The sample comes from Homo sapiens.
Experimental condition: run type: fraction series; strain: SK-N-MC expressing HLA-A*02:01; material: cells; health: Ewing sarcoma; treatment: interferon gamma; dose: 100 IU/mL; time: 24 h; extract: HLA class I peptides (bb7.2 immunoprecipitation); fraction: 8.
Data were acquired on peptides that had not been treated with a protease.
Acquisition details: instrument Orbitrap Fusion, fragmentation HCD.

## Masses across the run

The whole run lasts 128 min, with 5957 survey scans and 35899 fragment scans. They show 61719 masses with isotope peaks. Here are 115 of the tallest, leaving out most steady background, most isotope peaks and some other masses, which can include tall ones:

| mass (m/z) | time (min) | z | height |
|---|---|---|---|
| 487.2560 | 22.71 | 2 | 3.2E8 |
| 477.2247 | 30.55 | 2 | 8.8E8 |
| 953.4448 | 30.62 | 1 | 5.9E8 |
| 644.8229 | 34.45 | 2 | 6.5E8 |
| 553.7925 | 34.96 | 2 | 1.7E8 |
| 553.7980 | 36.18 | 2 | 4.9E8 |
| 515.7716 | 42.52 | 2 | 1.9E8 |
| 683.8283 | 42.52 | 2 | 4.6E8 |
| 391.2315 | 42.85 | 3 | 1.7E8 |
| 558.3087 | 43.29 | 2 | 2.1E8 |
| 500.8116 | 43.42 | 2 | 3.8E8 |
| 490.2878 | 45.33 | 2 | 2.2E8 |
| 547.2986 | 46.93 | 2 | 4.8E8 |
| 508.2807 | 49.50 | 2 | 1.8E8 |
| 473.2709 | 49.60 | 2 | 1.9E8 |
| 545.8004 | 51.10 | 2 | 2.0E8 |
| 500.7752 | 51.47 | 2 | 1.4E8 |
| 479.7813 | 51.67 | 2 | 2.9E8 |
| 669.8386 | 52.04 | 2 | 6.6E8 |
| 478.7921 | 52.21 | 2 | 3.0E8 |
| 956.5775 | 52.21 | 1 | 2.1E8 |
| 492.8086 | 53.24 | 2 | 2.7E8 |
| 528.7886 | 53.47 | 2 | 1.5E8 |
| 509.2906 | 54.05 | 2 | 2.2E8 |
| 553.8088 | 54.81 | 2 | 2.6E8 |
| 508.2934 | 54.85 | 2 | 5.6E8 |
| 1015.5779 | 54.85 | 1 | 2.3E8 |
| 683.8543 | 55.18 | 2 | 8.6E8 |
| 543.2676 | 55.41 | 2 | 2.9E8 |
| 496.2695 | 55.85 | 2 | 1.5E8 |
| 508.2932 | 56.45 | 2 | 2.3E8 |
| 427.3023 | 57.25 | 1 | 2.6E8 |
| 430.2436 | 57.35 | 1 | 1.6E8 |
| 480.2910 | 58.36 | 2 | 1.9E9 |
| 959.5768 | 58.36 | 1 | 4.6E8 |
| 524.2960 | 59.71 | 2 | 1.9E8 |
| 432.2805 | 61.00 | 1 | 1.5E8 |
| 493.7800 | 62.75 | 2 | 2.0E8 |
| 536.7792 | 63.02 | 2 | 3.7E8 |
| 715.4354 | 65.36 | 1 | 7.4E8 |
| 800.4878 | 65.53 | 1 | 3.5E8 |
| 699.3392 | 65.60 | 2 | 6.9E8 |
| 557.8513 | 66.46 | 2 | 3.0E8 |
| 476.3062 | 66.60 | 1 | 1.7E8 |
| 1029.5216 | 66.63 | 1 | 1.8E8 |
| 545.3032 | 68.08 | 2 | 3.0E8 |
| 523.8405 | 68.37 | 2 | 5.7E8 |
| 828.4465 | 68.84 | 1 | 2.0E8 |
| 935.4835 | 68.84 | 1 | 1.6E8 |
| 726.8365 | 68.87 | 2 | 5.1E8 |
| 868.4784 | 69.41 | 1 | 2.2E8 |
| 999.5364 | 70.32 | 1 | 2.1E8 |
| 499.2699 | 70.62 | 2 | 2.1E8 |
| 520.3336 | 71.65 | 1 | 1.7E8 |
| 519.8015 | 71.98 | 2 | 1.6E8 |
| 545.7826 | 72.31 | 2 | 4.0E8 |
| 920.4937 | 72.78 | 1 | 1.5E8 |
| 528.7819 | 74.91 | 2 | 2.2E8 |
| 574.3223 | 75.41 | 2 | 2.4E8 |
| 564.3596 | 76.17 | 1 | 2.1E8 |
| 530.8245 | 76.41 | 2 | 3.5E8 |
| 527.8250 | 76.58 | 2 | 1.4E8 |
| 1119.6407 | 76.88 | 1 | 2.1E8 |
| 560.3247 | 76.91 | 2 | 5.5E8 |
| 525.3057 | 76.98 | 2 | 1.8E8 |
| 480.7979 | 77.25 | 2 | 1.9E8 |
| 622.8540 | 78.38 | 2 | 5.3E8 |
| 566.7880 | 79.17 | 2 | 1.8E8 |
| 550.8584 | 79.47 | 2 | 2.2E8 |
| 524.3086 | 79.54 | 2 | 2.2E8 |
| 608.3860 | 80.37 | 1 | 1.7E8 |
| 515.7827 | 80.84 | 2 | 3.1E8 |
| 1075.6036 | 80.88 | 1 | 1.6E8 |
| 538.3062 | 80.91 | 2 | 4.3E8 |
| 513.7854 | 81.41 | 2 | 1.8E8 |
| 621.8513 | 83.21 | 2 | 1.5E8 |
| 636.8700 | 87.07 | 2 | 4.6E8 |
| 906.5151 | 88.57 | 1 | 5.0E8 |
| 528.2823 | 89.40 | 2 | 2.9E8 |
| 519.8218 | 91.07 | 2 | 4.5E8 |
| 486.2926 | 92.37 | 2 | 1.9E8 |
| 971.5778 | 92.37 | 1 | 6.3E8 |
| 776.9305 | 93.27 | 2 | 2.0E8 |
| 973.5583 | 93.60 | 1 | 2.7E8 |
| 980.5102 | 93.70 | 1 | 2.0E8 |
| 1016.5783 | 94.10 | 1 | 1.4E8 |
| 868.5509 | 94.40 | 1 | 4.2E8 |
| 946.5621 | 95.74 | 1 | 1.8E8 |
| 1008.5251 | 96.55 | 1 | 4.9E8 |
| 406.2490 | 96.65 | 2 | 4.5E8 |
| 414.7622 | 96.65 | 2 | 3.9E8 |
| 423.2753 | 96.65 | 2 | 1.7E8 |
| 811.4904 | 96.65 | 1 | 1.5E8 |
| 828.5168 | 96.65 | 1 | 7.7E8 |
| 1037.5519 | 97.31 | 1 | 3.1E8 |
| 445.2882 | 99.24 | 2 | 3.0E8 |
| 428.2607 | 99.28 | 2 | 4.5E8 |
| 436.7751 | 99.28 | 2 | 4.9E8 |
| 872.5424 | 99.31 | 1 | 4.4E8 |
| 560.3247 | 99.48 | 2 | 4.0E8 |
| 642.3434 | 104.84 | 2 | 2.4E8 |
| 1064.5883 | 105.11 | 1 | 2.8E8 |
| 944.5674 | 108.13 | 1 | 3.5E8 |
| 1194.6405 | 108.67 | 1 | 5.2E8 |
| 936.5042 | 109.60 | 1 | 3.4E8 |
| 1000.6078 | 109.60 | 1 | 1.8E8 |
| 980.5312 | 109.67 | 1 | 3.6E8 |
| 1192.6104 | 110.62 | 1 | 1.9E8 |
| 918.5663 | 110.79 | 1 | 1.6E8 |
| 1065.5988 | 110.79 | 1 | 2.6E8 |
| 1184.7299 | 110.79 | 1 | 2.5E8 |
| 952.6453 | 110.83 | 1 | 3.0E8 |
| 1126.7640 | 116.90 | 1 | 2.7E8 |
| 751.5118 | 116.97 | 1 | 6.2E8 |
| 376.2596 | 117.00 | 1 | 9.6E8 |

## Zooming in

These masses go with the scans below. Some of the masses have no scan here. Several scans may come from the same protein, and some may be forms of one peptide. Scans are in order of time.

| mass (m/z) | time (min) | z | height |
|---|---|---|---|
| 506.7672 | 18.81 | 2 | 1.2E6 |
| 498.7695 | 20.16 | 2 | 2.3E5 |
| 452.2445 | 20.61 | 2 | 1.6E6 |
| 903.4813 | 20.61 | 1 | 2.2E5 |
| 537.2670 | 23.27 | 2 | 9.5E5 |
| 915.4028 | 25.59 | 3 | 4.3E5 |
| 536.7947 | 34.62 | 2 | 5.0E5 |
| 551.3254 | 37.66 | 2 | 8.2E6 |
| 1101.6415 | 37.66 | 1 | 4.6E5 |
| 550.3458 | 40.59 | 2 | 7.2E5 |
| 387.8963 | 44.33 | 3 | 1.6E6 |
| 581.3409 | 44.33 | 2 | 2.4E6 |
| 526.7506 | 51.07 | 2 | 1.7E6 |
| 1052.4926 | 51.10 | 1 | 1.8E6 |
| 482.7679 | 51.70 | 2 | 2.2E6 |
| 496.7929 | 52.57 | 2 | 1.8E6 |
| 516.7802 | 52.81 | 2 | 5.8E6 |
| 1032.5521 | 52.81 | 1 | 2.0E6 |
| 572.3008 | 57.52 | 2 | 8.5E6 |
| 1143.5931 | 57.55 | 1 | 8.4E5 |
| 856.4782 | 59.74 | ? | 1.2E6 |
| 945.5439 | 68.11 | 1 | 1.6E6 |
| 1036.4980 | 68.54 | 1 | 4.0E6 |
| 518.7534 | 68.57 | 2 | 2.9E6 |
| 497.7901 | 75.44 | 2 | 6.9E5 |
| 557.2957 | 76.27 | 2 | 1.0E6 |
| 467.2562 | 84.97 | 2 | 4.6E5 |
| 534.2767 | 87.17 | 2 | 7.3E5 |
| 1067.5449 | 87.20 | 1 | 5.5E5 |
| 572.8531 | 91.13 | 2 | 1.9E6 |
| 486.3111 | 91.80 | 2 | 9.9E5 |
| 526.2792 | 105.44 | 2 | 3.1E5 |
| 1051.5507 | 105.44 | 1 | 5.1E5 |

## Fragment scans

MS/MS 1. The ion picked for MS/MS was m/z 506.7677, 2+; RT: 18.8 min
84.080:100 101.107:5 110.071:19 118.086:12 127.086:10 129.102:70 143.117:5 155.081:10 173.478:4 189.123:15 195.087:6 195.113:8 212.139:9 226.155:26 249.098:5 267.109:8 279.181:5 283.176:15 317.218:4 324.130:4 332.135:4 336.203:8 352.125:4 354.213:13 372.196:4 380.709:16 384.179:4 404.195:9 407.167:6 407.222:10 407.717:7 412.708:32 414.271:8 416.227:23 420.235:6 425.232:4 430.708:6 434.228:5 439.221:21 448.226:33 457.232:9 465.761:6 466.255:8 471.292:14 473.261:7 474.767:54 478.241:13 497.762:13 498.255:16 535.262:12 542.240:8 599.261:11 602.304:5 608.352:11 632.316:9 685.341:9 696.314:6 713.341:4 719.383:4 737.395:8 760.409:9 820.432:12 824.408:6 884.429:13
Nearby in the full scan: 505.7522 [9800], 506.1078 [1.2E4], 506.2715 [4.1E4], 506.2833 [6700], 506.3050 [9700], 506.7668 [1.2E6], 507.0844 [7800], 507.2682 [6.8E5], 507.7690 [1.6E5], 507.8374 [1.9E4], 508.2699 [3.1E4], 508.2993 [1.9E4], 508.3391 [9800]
Leading candidate: KM(ox)EHGPKAV [99%]
From: Serum response factor-binding protein 1 (SRFBP1, Q8NEF9)
Fragment annotation: imm. K-NH3 84.080 | p-CH4SO 2+ 474.767 | b8 2+ 448.226 | b7 2+ 412.708 | b8-H2O 2+ 439.221 | imm. H 110.071 | p-NH3 2+ 498.255 | internal GPK 283.176 | y2 189.123 | y5 471.292 | b4-CH4SO 478.241 | internal GPKA 354.213 | y8 884.429 | p-H2O 2+ 497.762 | y1 118.086 | b5-CH4SO 535.262 | y8-CH4SO 820.432 | y6 608.352 | b5 599.261 | b2-CH4SO 212.139 | b7-CH4SO 760.409 | b7-NH3 2+ 404.195 | b6-CH4SO 632.316 | y7 737.395 | y4 414.271 | b4 542.240 | internal HGPK 420.235 | b6 696.314 | b7 824.408 | a1 101.107 | internal EHG 324.130 | y7-H2O 719.383 | y3 317.218

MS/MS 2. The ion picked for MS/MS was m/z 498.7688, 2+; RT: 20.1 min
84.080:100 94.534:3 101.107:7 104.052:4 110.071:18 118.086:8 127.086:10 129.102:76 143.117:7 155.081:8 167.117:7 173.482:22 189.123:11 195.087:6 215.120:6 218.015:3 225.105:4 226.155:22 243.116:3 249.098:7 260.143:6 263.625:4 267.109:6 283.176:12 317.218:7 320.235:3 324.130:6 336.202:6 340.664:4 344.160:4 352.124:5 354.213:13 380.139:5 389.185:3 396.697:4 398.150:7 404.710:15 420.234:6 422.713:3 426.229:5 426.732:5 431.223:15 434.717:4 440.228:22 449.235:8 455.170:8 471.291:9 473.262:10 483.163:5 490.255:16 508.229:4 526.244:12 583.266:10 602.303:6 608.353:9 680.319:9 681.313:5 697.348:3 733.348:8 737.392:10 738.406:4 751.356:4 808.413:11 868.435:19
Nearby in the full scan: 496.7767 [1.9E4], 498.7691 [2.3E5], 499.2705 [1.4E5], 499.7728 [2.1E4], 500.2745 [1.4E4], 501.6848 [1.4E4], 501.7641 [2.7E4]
Relative to scan 1, the neutral mass is about 16.00 Da lighter. The peaks in common include scan 1's y1, y2, y3, y5, y6 and y7. Shifted by that mass, divided by the ion's charge: scan 1's b4 to 526.244, b5 to 583.266, b6 to 680.319, b7 to 808.413, b7 2+ to 404.710.
Leading candidate: KMEHGPKAV [99%]
From: Serum response factor-binding protein 1 (SRFBP1, Q8NEF9)
Fragment annotation: imm. K-NH3 84.080 | b8 2+ 440.228 | y8 868.435 | imm. H 110.071 | p-NH3 2+ 490.255 | b7 2+ 404.710 | b8-H2O 2+ 431.223 | internal GPKA 354.213 | b4 526.244 | internal GPK 283.176 | y2 189.123 | b7 808.413 | y7 737.392 | b5 583.266 | y6 608.353 | b6 680.319 | y5 471.291 | internal MEHG 455.170 | y1 118.086 | a1 101.107 | y3 317.218 | internal MEH 398.150 | internal HGPK 420.234 | internal EHG 324.130 | b2 260.143 | internal MEH-H2O 380.139 | b4 2+ 263.625 | imm. M 104.052 | b4-H2O 508.229 | b6 2+ 340.664 | y8 2+ 434.717 | b2-NH3 243.116 | b3 389.185

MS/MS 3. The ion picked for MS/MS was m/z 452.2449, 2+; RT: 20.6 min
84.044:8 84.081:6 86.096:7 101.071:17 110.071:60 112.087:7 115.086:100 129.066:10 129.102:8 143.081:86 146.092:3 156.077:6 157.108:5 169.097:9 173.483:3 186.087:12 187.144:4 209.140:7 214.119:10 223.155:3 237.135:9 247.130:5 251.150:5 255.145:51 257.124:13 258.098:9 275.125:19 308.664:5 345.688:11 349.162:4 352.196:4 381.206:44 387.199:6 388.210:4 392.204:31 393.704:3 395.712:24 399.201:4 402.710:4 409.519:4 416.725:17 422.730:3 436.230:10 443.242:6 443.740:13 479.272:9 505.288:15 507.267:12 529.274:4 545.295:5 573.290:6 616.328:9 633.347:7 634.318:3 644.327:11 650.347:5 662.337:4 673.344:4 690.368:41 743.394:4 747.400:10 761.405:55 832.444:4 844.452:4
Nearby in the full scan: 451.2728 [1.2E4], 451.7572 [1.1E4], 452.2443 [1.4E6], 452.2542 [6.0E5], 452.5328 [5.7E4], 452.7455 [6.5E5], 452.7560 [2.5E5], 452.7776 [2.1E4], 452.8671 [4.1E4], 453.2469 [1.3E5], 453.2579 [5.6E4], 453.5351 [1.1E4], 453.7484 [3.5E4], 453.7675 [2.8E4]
Leading candidate: AAAGQIHHV [99%]
From: Serine palmitoyltransferase 2 (SPTLC2, O15270)
Fragment annotation: a2 115.086 | b2 143.081 | imm. H 110.071 | y7 761.405 | y2 255.145 | y7 2+ 381.206 | y6 690.368 | y3 392.204 | internal HH 275.125 | y8 2+ 416.725 | imm. Q 101.071 | y4 505.288 | internal AGQ 257.124 | internal GQ 186.087 | y6 2+ 345.688 | internal AG 129.066 | b3 214.119 | internal GQIH 436.230 | y2-H2O 237.135 | imm. Q-NH3 84.044 | y5 633.347 | imm. L/I 86.096 | p-H2O 2+ 443.242 | internal HH-CO 247.130 | y5-NH3 2+ 308.664 | internal IH 251.150 | b5 399.201 | internal IHH 388.210 | y8 832.444 | y6-NH3 673.344 | b8 2+ 393.704 | internal IH-CO 223.155

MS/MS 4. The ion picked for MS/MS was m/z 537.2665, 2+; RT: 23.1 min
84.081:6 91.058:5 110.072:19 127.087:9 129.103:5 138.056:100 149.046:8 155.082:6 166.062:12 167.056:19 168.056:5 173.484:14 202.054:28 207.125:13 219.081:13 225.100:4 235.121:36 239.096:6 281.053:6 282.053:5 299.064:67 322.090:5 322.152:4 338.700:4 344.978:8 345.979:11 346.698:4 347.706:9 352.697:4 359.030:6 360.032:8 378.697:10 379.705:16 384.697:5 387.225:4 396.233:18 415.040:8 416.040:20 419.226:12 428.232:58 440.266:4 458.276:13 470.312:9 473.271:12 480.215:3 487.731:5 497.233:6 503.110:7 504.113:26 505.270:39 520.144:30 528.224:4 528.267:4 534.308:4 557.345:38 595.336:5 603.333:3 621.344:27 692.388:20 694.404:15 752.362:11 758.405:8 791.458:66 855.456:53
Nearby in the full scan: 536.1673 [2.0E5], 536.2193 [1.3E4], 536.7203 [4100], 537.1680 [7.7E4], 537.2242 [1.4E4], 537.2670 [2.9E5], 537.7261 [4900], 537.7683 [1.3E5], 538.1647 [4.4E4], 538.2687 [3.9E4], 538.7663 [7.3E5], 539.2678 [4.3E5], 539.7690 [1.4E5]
Leading candidate: not identified

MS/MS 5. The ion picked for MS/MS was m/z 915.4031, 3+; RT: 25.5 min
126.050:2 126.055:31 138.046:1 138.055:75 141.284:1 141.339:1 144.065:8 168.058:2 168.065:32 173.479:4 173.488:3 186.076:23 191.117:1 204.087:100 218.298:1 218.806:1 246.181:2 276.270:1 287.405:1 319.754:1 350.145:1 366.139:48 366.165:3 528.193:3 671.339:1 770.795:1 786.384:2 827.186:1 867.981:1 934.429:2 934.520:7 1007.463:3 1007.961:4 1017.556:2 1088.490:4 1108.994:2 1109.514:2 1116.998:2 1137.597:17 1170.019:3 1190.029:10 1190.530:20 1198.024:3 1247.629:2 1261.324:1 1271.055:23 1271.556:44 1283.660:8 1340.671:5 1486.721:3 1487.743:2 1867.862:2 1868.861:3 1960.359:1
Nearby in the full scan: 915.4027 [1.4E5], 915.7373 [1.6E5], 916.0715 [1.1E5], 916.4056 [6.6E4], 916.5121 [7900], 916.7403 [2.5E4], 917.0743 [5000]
Leading candidate: none found

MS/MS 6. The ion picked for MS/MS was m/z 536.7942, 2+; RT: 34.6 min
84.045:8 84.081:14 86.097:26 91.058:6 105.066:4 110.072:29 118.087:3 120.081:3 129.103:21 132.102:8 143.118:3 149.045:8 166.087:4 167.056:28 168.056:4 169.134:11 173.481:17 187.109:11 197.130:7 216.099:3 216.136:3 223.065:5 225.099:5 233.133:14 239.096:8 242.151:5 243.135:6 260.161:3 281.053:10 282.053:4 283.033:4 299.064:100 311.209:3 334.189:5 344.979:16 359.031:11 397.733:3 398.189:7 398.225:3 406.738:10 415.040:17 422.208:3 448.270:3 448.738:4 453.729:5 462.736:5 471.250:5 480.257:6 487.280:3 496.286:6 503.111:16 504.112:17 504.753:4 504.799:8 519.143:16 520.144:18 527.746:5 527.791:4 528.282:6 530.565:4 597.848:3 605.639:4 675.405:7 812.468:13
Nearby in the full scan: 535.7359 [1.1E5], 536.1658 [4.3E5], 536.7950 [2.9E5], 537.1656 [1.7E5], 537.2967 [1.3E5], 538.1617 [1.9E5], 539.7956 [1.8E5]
Leading candidate: M(ox)LHSKLSQL [95%]
From: Cytoskeleton-associated protein 5 (CKAP5, Q14008)
Fragment annotation: imm. H 110.072 | imm. L/I 86.097 | imm. K-NH3 84.081 | a2 233.133 | y7 812.468 | y7 2+ 406.738 | p-CH4SO 2+ 504.799 | imm. Q-NH3 84.045 | y1 132.102 | y6 675.405 | b3 398.189 | b2-CH4SO 197.130 | p-NH3 2+ 528.282 | y2-NH3 243.135 | y2-H2O 242.151 | b3-CH4SO 334.189 | b8 2+ 471.250 | b8-NH3 2+ 462.736 | p-H2O 2+ 527.791 | y2 260.161 | y7-NH3 2+ 398.225 | y7-H2O 2+ 397.733

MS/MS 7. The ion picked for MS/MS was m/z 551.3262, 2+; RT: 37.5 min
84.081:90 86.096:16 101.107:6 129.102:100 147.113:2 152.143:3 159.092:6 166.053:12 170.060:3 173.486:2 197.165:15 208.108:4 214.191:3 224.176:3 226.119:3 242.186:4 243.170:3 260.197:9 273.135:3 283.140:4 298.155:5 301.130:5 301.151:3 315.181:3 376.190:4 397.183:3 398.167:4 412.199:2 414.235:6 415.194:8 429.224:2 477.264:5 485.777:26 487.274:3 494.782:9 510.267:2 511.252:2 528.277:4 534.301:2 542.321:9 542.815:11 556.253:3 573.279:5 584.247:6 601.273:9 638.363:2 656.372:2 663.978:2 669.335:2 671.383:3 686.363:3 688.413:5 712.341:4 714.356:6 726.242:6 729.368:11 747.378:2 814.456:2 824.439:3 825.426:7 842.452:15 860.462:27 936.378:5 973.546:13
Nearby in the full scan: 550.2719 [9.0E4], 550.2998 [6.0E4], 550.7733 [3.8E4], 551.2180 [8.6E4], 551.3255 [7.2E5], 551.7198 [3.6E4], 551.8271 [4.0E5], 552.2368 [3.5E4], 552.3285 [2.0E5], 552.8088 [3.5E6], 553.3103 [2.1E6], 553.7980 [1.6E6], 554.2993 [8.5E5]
Leading candidate: KIGDKNWKI [98%]
From: Cytoskeleton-associated protein 5 (CKAP5, Q14008)
Fragment annotation: imm. K-NH3 84.081 | y7 860.462 | b8 2+ 485.777 | imm. L/I 86.096 | b7 842.452 | y8 973.546 | p-NH3 2+ 542.815 | y2 260.197 | internal GDKN 415.194 | b7-NH3 825.426 | imm. W 159.092 | a1 101.107 | b4 414.235 | b8-NH3 2+ 477.264 | y5 688.413 | b2 242.186 | a2 214.191 | y8 2+ 487.274 | b2-H2O 224.176 | b7-H2O 824.439 | y5-NH3 671.383 | internal GDK 301.151 | y2-NH3 243.170 | internal KNW 429.224 | a7 814.456 | b6-H2O 638.363 | b6 656.372

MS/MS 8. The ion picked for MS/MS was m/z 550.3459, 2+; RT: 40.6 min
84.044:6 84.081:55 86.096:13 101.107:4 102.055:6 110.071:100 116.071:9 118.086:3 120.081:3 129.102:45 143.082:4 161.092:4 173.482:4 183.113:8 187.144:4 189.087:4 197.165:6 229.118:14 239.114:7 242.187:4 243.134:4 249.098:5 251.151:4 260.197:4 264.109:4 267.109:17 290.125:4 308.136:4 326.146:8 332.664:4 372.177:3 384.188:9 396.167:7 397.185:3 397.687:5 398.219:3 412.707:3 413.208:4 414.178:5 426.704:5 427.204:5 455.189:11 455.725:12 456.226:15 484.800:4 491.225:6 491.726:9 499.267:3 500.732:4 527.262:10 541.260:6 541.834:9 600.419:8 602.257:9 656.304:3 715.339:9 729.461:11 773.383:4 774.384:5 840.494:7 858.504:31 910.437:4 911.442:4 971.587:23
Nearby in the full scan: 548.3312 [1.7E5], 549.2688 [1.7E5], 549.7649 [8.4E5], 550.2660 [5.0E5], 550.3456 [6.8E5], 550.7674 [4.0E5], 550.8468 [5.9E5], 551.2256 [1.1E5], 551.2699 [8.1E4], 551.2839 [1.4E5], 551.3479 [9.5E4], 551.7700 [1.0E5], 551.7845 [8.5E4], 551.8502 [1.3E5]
Leading candidate: KLEEALRKL [99%]
From: Dixin (DIXDC1, Q155Q3)
Fragment annotation: imm. K-NH3 84.081 | y7 858.504 | y8 971.587 | imm. L/I 86.096 | y6 729.461 | p-NH3 2+ 541.834 | y5 600.419 | b7 840.494 | imm. E-H2O 84.044 | imm. E 102.055 | a1 101.107 | y2 260.197 | b8 2+ 484.800 | b2 242.187
Probable co-eluting peptide: STHEFLHEV (2+, m/z 549.76): y1 118.086 | b2 189.087 | b3 326.146 | y3 384.188 | b4 455.189 | b5 602.257 | b6 715.339 | y6 773.383 | y7 910.437

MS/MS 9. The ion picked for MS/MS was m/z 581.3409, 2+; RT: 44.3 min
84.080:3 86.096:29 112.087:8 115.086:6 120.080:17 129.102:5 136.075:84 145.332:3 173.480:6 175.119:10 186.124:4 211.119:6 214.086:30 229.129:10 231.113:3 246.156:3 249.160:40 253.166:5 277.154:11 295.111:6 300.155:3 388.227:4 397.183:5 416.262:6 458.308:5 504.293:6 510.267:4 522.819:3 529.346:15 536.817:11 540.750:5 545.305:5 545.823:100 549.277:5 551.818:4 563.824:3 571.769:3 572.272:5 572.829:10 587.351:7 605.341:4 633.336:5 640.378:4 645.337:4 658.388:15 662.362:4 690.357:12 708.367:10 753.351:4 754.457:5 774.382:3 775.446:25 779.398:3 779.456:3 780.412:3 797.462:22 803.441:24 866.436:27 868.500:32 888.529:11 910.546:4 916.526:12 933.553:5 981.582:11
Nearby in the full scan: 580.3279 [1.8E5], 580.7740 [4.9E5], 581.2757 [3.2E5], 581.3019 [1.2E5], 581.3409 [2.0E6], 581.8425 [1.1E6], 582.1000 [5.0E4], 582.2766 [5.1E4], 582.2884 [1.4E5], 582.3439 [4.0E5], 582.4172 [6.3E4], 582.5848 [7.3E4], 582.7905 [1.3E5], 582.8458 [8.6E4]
Leading candidate: YLAREGLIRA [99%]
From: RNA-binding protein 28 (RBM28, Q9NW13)
Fragment annotation: imm. Y 136.075 | a2 249.160 | y8-NH3 868.500 | imm. L/I 86.096 | a7 775.446 | b7 803.441 | y7-NH3 797.462 | y6 658.388 | y5 529.346 | b6 690.357 | b8 916.526 | b9 2+ 536.817 | y9-NH3 981.582 | b2 277.154 | a8 888.529 | y2-NH3 229.129 | p-NH3 2+ 572.829 | imm. R-NH3 112.087 | b4 504.293 | b5 633.336 | a5 605.341 | y6-H2O 640.378 | a6 662.362 | y2 246.156 | internal EGL 300.155
Probable co-eluting peptide: FM(ox)SAYEQRI (2+, m/z 580.77): b2 295.111 | y3 416.262 | y4 545.305 | y5 708.367 | y7 866.436

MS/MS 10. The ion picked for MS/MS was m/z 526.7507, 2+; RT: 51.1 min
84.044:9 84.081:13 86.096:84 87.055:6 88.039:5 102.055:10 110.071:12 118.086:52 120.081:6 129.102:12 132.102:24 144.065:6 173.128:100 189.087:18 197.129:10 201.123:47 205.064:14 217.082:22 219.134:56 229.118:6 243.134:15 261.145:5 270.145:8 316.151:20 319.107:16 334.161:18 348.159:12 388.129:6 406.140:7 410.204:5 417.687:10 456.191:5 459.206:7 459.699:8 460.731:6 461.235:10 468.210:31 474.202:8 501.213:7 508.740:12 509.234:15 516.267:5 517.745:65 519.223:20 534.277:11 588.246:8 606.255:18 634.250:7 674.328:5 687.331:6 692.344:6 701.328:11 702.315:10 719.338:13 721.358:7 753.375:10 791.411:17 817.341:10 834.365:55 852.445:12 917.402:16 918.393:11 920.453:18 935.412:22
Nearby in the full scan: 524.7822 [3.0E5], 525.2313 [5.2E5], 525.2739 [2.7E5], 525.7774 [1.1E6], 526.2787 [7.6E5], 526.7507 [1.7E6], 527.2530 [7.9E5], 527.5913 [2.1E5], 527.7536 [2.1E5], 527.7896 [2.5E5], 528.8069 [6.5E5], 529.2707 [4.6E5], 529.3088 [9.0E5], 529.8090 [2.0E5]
Leading candidate: SIM(ox)GNSIDTV [99%]
From: Centrosomal protein of 97 kDa (CEP97, Q8IW35)
Fragment annotation: a2 173.128 | imm. L/I 86.096 | p-H2O 2+ 517.745 | y2 219.134 | b8 834.365 | y1 118.086 | b2 201.123 | internal DT 217.082 | b9 935.412 | y3-H2O 316.151 | b5 519.223 | b6 606.255 | y3 334.161 | internal DT-CO 189.087 | internal M(ox)GN 319.107 | b9-H2O 917.402 | internal M(ox)G 205.064 | b7 719.338 | b3 348.159 | b7-H2O 701.328 | b9-NH3 918.393 | y5 534.277 | b7-NH3 702.315 | b8-NH3 817.341 | b6-H2O 588.246 | b5-H2O 501.213 | internal M(ox)GNS 406.140 | internal ID 229.118 | imm. N 87.055 | y7-H2O 687.331 | imm. D 88.039 | y5-H2O 516.267

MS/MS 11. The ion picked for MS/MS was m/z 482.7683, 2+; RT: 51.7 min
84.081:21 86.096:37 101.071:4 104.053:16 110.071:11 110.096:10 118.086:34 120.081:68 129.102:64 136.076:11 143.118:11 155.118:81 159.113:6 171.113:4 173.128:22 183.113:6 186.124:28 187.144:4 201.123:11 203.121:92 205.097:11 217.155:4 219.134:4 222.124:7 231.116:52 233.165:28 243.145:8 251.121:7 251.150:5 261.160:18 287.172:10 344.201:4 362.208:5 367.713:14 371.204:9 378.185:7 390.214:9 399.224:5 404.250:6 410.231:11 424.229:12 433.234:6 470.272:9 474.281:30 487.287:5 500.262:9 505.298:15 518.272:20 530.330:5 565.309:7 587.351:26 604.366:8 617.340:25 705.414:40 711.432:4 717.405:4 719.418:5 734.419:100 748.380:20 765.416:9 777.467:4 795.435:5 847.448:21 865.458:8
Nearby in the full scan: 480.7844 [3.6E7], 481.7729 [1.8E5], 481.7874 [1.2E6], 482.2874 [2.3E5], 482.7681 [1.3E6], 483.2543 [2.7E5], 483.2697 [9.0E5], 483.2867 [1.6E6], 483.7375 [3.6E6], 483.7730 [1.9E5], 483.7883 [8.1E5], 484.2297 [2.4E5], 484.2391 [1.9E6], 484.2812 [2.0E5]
Leading candidate: VMFGGKQVV [99%]
From: S-adenosylhomocysteine hydrolase-like protein 1 (AHCYL1, O43865)
Fragment annotation: y7 734.419 | a2 203.121 | imm. F 120.081 | b2 231.116 | y1 118.086 | internal GK 186.124 | y6 587.351 | imm. K-NH3 84.081 | b8 847.448 | b7 748.380 | imm. M 104.053 | y7 2+ 367.713 | b8 2+ 424.229 | internal FG 205.097 | internal FGGK 390.214 | internal GGKQ 371.204 | internal GGK 243.145 | y8 865.458 | b3 378.185 | y8 2+ 433.234 | y5 530.330 | y2 217.155 | imm. Q 101.071
Probable co-eluting peptide: FLTVTGKTV (2+, m/z 483.29): y2 219.134 | b2 261.160 | b3 362.208 | y4 404.250 | y5 505.298 | y6 604.366 | y7 705.414

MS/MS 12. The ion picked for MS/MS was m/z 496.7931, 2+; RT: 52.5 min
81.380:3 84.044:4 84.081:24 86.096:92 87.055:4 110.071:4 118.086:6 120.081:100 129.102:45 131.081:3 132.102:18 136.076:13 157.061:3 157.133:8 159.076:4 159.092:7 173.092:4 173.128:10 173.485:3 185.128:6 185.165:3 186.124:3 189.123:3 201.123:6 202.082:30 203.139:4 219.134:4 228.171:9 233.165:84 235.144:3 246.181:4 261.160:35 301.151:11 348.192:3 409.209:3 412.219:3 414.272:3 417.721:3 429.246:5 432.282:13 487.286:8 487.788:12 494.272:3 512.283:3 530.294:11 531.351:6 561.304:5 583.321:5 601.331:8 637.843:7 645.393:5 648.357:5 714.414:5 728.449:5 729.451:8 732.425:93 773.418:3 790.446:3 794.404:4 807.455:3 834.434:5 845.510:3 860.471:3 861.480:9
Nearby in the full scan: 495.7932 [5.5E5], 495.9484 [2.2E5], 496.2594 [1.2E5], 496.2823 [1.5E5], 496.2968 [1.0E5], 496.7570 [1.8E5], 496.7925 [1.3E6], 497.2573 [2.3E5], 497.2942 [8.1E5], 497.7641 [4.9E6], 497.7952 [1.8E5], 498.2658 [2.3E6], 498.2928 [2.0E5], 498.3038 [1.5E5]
Leading candidate: FISNVKTAL [99%]
From: Cytoskeleton-associated protein 5 (CKAP5, Q14008)
Fragment annotation: imm. F 120.081 | y7 732.425 | imm. L/I 86.096 | a2 233.165 | b2 261.160 | internal SN 202.082 | imm. K-NH3 84.081 | y1 132.102 | y4 432.282 | p-H2O 2+ 487.788 | internal SNV 301.151 | internal IS-CO 173.128 | b8 861.480 | internal VK 228.171 | y2-H2O 185.128 | y5 531.351 | internal IS 201.123 | internal SNVK 429.246 | y6 645.393 | b5 561.304 | y7-H2O 714.414 | internal TA 173.092 | imm. N 87.055 | y2 203.139 | y8 845.510 | b3 348.192 | b7-NH3 773.418 | b7 790.446 | y4-H2O 414.272

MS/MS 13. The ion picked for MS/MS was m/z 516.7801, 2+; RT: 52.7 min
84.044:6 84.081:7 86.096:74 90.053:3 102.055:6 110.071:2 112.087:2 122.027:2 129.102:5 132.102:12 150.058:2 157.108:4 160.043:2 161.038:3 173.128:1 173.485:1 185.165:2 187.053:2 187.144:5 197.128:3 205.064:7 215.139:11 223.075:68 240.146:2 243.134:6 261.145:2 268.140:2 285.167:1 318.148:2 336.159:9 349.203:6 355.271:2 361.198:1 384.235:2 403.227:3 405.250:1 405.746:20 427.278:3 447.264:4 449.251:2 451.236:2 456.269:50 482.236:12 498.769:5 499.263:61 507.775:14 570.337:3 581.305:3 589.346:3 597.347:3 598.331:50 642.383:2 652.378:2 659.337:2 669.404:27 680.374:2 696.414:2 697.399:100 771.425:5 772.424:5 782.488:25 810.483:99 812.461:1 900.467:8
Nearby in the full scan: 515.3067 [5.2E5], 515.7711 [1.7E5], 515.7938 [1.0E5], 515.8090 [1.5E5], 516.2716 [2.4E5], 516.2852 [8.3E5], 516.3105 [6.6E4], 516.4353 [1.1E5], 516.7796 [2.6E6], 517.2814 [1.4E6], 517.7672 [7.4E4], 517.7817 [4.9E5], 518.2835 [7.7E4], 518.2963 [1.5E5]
Leading candidate: RQVDVVITC [99%]
From: S-adenosylhomocysteine hydrolase-like protein 1 (AHCYL1, O43865)
Fragment annotation: b6 697.399 | b7 810.483 | imm. L/I 86.096 | y2 223.075 | b4 499.263 | b8 2+ 456.269 | b5 598.331 | a6 669.404 | a7 782.488 | b7 2+ 405.746 | p-H2O 2+ 507.775 | b4-NH3 482.236 | internal IT 215.139 | y3 336.159 | y2-H2O 205.064 | imm. Q-NH3 84.044 | b6 2+ 349.203 | internal IT-CO 187.144 | b8-H2O 2+ 447.264 | internal IT-H2O 197.128 | b5-NH3 581.305 | a5 570.337 | b2-NH3 268.140 | y3-H2O 318.148 | b3 384.235 | b6-NH3 680.374 | y1 122.027 | imm. R-NH3 112.087 | b2 285.167
Probable co-eluting peptide: KLIESAEEL (2+, m/z 516.29): y1 132.102 | y2 261.145 | b3 355.271 | b6 642.383 | b7 771.425 | b8 900.467

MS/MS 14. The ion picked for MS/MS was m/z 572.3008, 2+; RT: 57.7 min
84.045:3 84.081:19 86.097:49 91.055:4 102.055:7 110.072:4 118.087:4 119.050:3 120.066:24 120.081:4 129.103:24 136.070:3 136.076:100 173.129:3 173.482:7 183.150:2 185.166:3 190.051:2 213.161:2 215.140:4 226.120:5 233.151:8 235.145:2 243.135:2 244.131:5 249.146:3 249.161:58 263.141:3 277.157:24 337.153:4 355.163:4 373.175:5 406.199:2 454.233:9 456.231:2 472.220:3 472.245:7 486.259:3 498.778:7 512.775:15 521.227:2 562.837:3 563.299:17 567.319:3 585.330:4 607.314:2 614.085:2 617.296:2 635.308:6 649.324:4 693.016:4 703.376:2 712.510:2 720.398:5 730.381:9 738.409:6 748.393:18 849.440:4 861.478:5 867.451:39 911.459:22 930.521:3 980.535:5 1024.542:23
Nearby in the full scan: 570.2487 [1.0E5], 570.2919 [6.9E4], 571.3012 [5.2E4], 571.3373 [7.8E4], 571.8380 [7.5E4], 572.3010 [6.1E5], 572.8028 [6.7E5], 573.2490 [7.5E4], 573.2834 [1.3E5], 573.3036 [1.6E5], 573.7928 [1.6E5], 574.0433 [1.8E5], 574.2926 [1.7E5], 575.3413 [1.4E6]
Leading candidate: YLEDKVYLT [99%]
From: Eukaryotic translation elongation factor 1 epsilon-1 (EEF1E1, O43324)
Fragment annotation: imm. Y 136.076 | a2 249.161 | imm. L/I 86.097 | y7 867.451 | y1 120.066 | b2 277.157 | b8 1024.542 | b7 911.459 | imm. K-NH3 84.081 | b6 748.393 | p-H2O 2+ 563.299 | b8 2+ 512.775 | b6-H2O 730.381 | y2 233.151 | internal EDKV 472.245 | y1-H2O 102.055 | y6 738.409 | internal EDK 373.175 | y8 980.535 | y6-H2O 720.398 | internal DK 244.131 | b5 649.324 | internal EDK-H2O 355.163 | y7-H2O 849.440 | y2-H2O 215.140 | internal VY 263.141 | imm. E-H2O 84.045 | internal LEDK 486.259 | b3 406.199 | b4 521.227 | internal LE 243.135 | b7 2+ 456.231 | internal VY-CO 235.145

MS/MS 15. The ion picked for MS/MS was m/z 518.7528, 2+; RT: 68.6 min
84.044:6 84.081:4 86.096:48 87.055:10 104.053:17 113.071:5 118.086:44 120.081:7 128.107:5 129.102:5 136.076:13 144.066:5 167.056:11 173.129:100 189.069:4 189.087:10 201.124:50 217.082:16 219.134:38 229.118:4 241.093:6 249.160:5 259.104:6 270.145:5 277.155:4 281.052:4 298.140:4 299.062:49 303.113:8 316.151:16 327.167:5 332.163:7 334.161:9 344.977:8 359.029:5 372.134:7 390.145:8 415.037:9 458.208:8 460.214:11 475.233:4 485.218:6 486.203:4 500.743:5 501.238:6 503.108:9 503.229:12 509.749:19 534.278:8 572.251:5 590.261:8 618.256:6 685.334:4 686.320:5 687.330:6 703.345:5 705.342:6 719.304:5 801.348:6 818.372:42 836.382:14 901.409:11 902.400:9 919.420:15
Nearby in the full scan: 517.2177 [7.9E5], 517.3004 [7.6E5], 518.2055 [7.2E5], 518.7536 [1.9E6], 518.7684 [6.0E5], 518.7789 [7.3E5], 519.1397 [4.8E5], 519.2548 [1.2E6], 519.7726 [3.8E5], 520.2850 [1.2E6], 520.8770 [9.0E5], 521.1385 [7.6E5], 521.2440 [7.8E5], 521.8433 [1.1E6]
Compared with scan 10, this peptide measures about 16.00 Da lighter. Recurring here: that scan's b2, y1, y2, y3 and y5. Moved by the same mass: that scan's b3 to 332.163, b5 to 503.229, b6 to 590.261, b7 to 703.345, b8 to 818.372.
Leading candidate: SIMGNSIDTV [99%]
From: Centrosomal protein of 97 kDa (CEP97, Q8IW35)
Fragment annotation: a2 173.129 | b2 201.124 | imm. L/I 86.096 | y1 118.086 | b8 818.372 | y2 219.134 | p-H2O 2+ 509.749 | imm. M 104.053 | y3-H2O 316.151 | internal DT 217.082 | b9 919.420 | y8 836.382 | b5 503.229 | b9-H2O 901.409 | imm. N 87.055 | internal DT-CO 189.087 | b9-NH3 902.400 | y3 334.161 | internal MGNS 390.145 | y5 534.278 | internal MGN 303.113 | b6 590.261 | b3 332.163 | internal GNS 259.104 | internal GNS-H2O 241.093 | b8-NH3 801.348 | y7-H2O 687.330 | y7 705.342 | b5-H2O 485.218 | b6-H2O 572.251 | b7 703.345 | b7-NH3 686.320 | internal ID 229.118 | b5-NH3 486.203 | a5 475.233 | b7-H2O 685.334 | internal MG 189.069

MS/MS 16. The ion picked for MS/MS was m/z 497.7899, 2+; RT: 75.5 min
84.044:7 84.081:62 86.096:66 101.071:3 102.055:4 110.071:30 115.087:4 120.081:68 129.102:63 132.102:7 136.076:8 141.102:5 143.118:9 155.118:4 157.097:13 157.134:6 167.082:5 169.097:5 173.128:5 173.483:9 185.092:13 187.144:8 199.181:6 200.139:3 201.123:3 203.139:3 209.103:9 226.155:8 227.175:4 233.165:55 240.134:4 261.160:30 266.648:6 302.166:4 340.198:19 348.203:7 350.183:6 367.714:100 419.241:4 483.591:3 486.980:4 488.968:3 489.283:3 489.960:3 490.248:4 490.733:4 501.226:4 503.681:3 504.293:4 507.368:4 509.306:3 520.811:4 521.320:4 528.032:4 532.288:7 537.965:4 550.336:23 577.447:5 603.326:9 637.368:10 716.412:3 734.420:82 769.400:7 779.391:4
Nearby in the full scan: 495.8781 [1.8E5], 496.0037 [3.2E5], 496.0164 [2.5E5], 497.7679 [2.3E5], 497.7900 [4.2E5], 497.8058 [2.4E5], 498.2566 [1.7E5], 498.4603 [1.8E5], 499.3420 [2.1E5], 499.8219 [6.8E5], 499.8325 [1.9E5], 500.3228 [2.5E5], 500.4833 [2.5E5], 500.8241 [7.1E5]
Leading candidate: FLPSPLHAL [99%]
From: Death-associated protein kinase 1 (DAPK1, P53355)
Fragment annotation: y7 2+ 367.714 | y7 734.420 | imm. F 120.081 | imm. L/I 86.096 | a2 233.165 | b2 261.160 | imm. H 110.071 | y5 550.336 | y3 340.198 | internal PS-CO 157.097 | internal PS 185.092 | y6 637.368 | internal PSPLHA 603.326 | internal HA 209.103 | internal PSPLH 532.288 | internal PLH 348.203 | y1 132.102 | internal PS-H2O 167.082 | internal PLHA 419.241 | y2 203.139 | y7-H2O 716.412

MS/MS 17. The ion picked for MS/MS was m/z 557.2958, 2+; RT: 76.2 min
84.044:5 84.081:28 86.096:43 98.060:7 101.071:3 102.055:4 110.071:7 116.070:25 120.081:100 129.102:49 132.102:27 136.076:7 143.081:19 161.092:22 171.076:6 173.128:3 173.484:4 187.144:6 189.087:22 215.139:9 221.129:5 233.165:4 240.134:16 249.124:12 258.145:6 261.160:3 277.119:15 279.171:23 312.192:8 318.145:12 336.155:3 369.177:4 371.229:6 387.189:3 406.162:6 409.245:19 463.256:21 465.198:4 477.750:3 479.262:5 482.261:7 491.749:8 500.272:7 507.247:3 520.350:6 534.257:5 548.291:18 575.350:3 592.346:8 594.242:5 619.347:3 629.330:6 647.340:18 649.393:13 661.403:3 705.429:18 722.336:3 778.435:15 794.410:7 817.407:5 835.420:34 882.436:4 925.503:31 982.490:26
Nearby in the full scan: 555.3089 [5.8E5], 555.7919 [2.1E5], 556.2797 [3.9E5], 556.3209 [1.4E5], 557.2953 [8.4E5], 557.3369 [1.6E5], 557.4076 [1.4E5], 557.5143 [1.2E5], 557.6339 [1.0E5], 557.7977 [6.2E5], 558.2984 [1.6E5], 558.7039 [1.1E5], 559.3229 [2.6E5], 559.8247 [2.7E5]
Leading candidate: STFEEKIFL [99%]
From: Receptor-type tyrosine-protein phosphatase mu (PTPRM, P28827)
Fragment annotation: imm. F 120.081 | imm. L/I 86.096 | b7 835.420 | y7 925.503 | imm. K-NH3 84.081 | y1 132.102 | b8 982.490 | y2 279.171 | b2 189.087 | a2 161.092 | y7 2+ 463.256 | p-H2O 2+ 548.291 | internal EK-H2O 240.134 | y6 778.435 | internal FE 277.119 | y5 649.393 | internal TF 249.124 | b3-H2O 318.145 | b8 2+ 491.749 | internal EEKI 500.272 | y4 520.350 | internal EK 258.145 | b2-H2O 171.076 | internal EKI 371.229 | internal FEE 406.162 | b5 594.242 | internal TF-CO 221.129 | internal FEEK 534.257 | imm. E-H2O 84.044 | b7-H2O 817.407 | b4 465.198 | imm. E 102.055 | internal EEK-H2O 369.177 | b6 722.336 | y2-H2O 261.160 | internal EEK 387.189 | b3 336.155

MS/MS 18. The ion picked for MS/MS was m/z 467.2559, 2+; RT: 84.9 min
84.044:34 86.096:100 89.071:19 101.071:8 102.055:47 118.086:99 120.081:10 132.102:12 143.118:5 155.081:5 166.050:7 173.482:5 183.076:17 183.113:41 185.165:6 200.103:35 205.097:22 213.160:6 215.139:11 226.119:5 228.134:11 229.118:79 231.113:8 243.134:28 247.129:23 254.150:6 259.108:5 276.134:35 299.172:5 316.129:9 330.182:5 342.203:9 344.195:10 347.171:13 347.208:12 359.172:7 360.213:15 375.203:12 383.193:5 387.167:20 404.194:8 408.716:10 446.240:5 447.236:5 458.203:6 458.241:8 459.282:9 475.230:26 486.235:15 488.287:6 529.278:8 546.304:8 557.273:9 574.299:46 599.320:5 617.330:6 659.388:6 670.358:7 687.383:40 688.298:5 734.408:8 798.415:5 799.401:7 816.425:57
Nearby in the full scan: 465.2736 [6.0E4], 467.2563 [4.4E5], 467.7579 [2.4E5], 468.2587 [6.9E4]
Leading candidate: AQFGAVLEV [99%]
From: RNA-binding protein 28 (RBM28, Q9NW13)
Fragment annotation: imm. L/I 86.096 | y1 118.086 | y2-H2O 229.118 | b8 816.425 | imm. E 102.055 | b6 574.299 | b7 687.383 | internal QF 276.134 | b2 200.103 | imm. E-H2O 84.044 | internal LE 243.134 | b5 475.230 | y2 247.129 | internal FG 205.097 | b4-NH3 387.167 | b2-NH3 183.076 | y3 360.213 | b3 347.171 | internal FGAV 375.203 | internal LE-CO 215.139 | internal GAV 228.134 | imm. F 120.081 | y4 459.282 | b6-NH3 557.273 | y3-H2O 342.203 | a6 546.304 | b4 404.194 | imm. Q 101.071 | y7 734.408 | b8-NH3 799.401 | b7-NH3 670.358 | a7 659.388 | internal VL-CO 185.165 | b5-NH3 458.203 | internal VL 213.160 | a5 447.236 | b8-H2O 798.415

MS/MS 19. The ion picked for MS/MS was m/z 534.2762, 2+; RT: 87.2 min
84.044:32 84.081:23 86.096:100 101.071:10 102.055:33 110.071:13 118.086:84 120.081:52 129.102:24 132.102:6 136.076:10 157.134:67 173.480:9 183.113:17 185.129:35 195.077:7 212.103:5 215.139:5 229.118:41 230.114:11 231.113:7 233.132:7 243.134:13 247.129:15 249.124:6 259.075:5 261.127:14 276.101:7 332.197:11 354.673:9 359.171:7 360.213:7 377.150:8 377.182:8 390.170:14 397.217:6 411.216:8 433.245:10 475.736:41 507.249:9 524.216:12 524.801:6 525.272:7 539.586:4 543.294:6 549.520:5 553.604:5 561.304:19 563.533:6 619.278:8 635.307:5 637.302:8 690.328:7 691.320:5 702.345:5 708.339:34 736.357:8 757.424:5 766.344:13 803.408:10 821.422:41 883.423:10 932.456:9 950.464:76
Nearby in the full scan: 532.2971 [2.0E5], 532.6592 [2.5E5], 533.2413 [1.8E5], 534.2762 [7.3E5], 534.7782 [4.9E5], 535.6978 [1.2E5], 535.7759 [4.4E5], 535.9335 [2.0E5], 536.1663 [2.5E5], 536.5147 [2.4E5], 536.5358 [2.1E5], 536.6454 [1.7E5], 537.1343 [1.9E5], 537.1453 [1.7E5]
Leading candidate: ALFTQM(ox)LEV [99%]
From: Unhealthy ribosome biogenesis protein 2 homolog (URB2, Q14146)
Fragment annotation: imm. L/I 86.096 | y1 118.086 | b8 950.464 | a2 157.134 | imm. F 120.081 | b7 821.422 | y2-H2O 229.118 | b2 185.129 | b6 708.339 | imm. E 102.055 | imm. E-H2O 84.044 | b5 561.304 | y2 247.129 | internal M(ox)L 261.127 | internal M(ox)LE 390.170 | internal LE 243.134 | internal FTQM(ox) 524.216 | b3 332.197 | internal TQ 230.114 | b7-H2O 803.408 | y7 883.423 | imm. Q 101.071 | b4 433.245 | b8-H2O 932.456 | y4 507.249 | internal TQM(ox) 377.150 | y6 736.357 | internal FTQ 377.182 | internal QM(ox) 276.101 | p-H2O 2+ 525.272 | b6-H2O 690.328 | internal FT-H2O 231.113 | internal FTQ-H2O 359.171 | y3 360.213 | internal M(ox)L-CO 233.132 | internal FT 249.124 | b5-H2O 543.294 | y5 635.307 | internal LE-CO 215.139 | internal TQ-H2O 212.103 | b7-CH4SO 757.424

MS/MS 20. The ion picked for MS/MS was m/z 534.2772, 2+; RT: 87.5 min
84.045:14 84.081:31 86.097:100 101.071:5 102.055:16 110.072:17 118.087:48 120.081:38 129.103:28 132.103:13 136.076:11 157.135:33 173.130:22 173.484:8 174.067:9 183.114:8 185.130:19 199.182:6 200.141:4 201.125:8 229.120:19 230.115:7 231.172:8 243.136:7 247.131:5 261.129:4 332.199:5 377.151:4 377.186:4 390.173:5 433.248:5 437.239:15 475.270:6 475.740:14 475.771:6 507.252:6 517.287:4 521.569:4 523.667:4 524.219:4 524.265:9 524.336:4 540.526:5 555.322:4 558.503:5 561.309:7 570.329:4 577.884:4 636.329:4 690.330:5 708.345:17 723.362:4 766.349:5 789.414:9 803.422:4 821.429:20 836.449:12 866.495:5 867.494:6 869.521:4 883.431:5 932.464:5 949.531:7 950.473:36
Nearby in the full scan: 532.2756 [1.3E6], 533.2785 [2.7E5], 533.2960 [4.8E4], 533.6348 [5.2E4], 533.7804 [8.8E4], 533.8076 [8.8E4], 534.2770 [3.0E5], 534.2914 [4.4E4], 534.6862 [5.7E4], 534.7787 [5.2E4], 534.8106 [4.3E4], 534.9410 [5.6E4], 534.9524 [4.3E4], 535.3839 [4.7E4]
The same precursor as scan 19 and at about the same time. The peaks in common include that scan's b5, b6, b7, b8, y1, y2, y4 and y7.
Leading candidate: ALFTQM(ox)LEV [99%]
From: Unhealthy ribosome biogenesis protein 2 homolog (URB2, Q14146)
Fragment annotation: imm. L/I 86.097 | y1 118.087 | imm. F 120.081 | b8 950.473 | a2 157.135 | b7 821.429 | y2-H2O 229.120 | b2 185.130 | b6 708.345 | imm. E 102.055 | imm. E-H2O 84.045 | internal TQ 230.115 | b5 561.309 | internal LE 243.136 | y4 507.252 | y2 247.131 | imm. Q 101.071 | b3 332.199 | b8-H2O 932.464 | y7 883.431 | internal M(ox)LE 390.173 | b6-H2O 690.330 | b4 433.248 | internal FTQ 377.186 | internal FTQM(ox) 524.219 | b7-H2O 803.422 | internal M(ox)L 261.129 | internal TQM(ox) 377.151

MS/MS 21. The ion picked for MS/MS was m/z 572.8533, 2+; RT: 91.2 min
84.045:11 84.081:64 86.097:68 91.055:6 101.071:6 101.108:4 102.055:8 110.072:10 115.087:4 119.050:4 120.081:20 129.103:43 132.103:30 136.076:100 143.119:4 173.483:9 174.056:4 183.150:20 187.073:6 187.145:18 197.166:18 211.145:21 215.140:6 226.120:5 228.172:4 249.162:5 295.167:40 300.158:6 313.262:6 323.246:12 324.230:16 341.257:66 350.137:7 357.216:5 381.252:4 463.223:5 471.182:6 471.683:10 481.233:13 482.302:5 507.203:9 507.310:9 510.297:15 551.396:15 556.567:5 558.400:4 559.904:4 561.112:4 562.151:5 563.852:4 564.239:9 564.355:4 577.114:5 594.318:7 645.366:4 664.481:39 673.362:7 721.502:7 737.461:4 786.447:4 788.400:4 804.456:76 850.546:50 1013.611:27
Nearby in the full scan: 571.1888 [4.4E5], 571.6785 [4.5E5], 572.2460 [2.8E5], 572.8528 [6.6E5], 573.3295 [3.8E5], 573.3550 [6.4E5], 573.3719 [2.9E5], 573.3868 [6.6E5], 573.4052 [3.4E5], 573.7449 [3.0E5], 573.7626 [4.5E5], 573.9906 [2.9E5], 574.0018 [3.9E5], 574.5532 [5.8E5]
Leading candidate: KVIPLIGEYL [99%]
From: Neuronal acetylcholine receptor subunit beta-3 (CHRNB3, Q05901) (or a close relative)
Fragment annotation: imm. Y 136.076 | y7 804.456 | imm. L/I 86.097 | b3 341.257 | imm. K-NH3 84.081 | b8 850.546 | y2 295.167 | b6 664.481 | y1 132.103 | b9 1013.611 | b2-NH3 211.145 | b3-NH3 324.230 | b5 551.396 | internal PLIGE 510.297 | y4 481.233 | b3-H2O 323.246 | imm. E-H2O 84.045 | b9 2+ 507.310 | imm. E 102.055 | internal PLIGEY 673.362 | b7 721.502 | internal GEY 350.137 | y5 594.318 | internal GE 187.073 | a3 313.262 | internal IGE 300.158 | y4-H2O 463.223 | a1 101.108 | p-H2O 2+ 13C 564.355 | b2 228.172 | internal PLIG 381.252 | p-H2O 2+ 563.852 | y7-H2O 786.447

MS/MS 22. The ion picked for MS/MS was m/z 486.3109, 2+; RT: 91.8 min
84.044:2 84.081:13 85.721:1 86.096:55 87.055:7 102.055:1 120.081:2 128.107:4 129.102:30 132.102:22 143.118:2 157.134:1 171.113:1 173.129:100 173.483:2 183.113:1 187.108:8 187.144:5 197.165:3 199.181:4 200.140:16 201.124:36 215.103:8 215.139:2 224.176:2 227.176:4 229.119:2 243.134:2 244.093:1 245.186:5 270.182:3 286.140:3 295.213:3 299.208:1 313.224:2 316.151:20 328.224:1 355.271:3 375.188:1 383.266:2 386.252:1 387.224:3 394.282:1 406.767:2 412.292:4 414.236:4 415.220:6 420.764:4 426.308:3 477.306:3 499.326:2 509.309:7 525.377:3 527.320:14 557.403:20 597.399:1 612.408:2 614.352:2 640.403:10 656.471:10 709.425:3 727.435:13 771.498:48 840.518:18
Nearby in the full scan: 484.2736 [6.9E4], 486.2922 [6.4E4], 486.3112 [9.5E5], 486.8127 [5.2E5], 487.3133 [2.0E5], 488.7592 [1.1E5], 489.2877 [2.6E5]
Leading candidate: SLDVAKLLL [99%]
From: Ankyrin-2 (ANK2, Q01484)
Fragment annotation: a2 173.129 | imm. L/I 86.096 | y7 771.498 | b2 201.124 | y1 132.102 | b3 316.151 | y5 557.403 | b8 840.518 | internal AK 200.140 | imm. K-NH3 84.081 | b7 727.435 | y6 656.471 | internal DV-CO 187.108 | internal DV 215.103 | b4 415.220 | y2 245.186 | internal VAKL 412.292 | b8 2+ 420.764 | internal DVAK 414.236 | y2-H2O 227.176 | a4 387.224 | p-H2O 2+ 477.306 | internal KLL 355.271 | internal AKLL 426.308 | internal DVA 286.140 | b7-H2O 709.425 | internal LD 229.119 | internal AKL 313.224 | internal VA-CO 143.118 | b6 614.352 | internal VAK 299.208 | internal VA 171.113 | y7 2+ 386.252 | b2-H2O 183.113

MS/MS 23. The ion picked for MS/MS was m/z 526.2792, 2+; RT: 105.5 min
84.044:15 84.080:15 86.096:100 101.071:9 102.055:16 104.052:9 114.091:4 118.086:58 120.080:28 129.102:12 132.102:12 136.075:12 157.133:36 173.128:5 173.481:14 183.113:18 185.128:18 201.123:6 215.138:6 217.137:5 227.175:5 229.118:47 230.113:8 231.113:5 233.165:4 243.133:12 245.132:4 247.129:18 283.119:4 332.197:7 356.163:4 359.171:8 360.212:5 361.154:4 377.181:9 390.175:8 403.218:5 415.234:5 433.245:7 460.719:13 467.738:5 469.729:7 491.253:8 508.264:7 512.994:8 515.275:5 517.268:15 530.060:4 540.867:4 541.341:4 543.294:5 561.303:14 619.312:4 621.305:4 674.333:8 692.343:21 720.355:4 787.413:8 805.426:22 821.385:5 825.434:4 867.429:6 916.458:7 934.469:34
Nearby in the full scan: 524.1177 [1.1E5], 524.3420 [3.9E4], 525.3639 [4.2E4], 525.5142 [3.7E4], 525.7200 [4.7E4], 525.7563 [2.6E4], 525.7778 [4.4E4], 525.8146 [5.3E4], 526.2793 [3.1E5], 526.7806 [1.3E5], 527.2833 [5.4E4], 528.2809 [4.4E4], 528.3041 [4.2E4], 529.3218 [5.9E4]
Compared with scan 19, the neutral mass is about 15.99 Da lighter. The peaks in common include scan 19's b2, b3, b4, b5, y1, y2 and y3. Shifted by that mass: scan 19's b6 to 692.343, b7 to 805.426, b8 to 934.469, y4 to 491.253, y5 to 619.312.
Leading candidate: ALFTQMLEV [99%]
From: Unhealthy ribosome biogenesis protein 2 homolog (URB2, Q14146)
Fragment annotation: imm. L/I 86.096 | y1 118.086 | y2-H2O 229.118 | a2 157.133 | b8 934.469 | imm. F 120.080 | b7 805.426 | b6 692.343 | b2 185.128 | y2 247.129 | imm. E 102.055 | p-H2O 2+ 517.268 | imm. E-H2O 84.044 | b5 561.303 | internal LE 243.133 | imm. Q 101.071 | imm. M 104.052 | internal FTQ 377.181 | y4 491.253 | internal TQ 230.113 | b6-H2O 674.333 | b7-H2O 787.413 | internal FTQ-H2O 359.171 | b8-H2O 916.458 | b4 433.245 | b3 332.197 | y7 867.429 | internal LE-CO 215.138 | y3 360.212 | b5-H2O 543.294 | b4-H2O 415.234 | internal ML-CO 217.137 | y6 720.355 | y5 619.312 | internal TQM 361.154 | internal ML 245.132

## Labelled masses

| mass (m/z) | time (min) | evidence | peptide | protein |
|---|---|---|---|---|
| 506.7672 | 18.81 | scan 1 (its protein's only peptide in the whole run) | KM(ox)EHGPKAV | SRFBP1 (rests on one peptide) |
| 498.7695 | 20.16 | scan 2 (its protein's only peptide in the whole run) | KMEHGPKAV | SRFBP1 (rests on one peptide) |
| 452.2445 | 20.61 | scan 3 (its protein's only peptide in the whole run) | AAAGQIHHV | SPTLC2 (rests on one peptide) |
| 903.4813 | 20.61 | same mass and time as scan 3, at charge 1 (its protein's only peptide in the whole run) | AAAGQIHHV | SPTLC2 (rests on one peptide) |
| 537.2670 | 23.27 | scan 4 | unknown | - |
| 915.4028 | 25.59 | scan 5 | unknown | - |
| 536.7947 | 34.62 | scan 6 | M(ox)LHSKLSQL | CKAP5 |
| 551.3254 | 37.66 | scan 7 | KIGDKNWKI | CKAP5 |
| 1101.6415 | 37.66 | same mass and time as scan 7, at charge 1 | KIGDKNWKI | CKAP5 |
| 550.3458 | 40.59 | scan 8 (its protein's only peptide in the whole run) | KLEEALRKL | DIXDC1 (rests on one peptide) |
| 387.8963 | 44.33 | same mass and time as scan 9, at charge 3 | YLAREGLIRA | RBM28 |
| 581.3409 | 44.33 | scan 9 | YLAREGLIRA | RBM28 |
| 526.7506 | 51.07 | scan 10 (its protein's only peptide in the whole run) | SIM(ox)GNSIDTV | CEP97 (rests on one peptide) |
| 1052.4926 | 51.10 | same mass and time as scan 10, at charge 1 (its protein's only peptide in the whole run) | SIM(ox)GNSIDTV | CEP97 (rests on one peptide) |
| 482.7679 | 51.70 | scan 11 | VMFGGKQVV | AHCYL1 |
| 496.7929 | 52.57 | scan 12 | FISNVKTAL | CKAP5 |
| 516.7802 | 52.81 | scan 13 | RQVDVVITC | AHCYL1 |
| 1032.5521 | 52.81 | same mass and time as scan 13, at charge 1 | RQVDVVITC | AHCYL1 |
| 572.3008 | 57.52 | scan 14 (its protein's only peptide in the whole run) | YLEDKVYLT | EEF1E1 (rests on one peptide) |
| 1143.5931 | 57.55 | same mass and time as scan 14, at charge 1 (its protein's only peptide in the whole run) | YLEDKVYLT | EEF1E1 (rests on one peptide) |
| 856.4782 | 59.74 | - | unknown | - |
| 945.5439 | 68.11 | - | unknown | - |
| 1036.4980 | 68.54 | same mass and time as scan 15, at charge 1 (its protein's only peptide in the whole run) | SIMGNSIDTV | CEP97 (rests on one peptide) |
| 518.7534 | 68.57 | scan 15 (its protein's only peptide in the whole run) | SIMGNSIDTV | CEP97 (rests on one peptide) |
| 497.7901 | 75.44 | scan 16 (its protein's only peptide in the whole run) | FLPSPLHAL | DAPK1 (rests on one peptide) |
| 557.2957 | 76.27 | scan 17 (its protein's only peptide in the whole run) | STFEEKIFL | PTPRM (rests on one peptide) |
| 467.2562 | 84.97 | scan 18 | AQFGAVLEV | RBM28 |
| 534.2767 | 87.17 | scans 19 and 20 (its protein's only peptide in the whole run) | ALFTQM(ox)LEV | URB2 (rests on one peptide) |
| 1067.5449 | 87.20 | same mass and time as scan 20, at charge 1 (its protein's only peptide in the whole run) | ALFTQM(ox)LEV | URB2 (rests on one peptide) |
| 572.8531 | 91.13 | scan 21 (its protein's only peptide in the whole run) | KVIPLIGEYL | CHRNB3 (or a close relative) (rests on one peptide) |
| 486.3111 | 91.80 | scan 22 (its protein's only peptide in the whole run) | SLDVAKLLL | ANK2 (rests on one peptide) |
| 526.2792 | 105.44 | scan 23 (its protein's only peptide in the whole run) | ALFTQMLEV | URB2 (rests on one peptide) |
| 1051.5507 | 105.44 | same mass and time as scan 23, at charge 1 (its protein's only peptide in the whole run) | ALFTQMLEV | URB2 (rests on one peptide) |

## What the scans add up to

- Scans 6, 7 and 12: 3 peptides of Cytoskeleton-associated protein 5 (CKAP5, Q14008). These scans cover residues 756-764, 868-876 and 1977-1985 of its 2032 residues.
- Scans 9 and 18: 2 peptides of RNA-binding protein 28 (RBM28, Q9NW13). These scans cover residues 135-143 and 441-450 of its 759 residues.
- Scans 11 and 13: 2 peptides of S-adenosylhomocysteine hydrolase-like protein 1 (AHCYL1, O43865). These scans cover residues 307-315 and 365-373 of its 530 residues.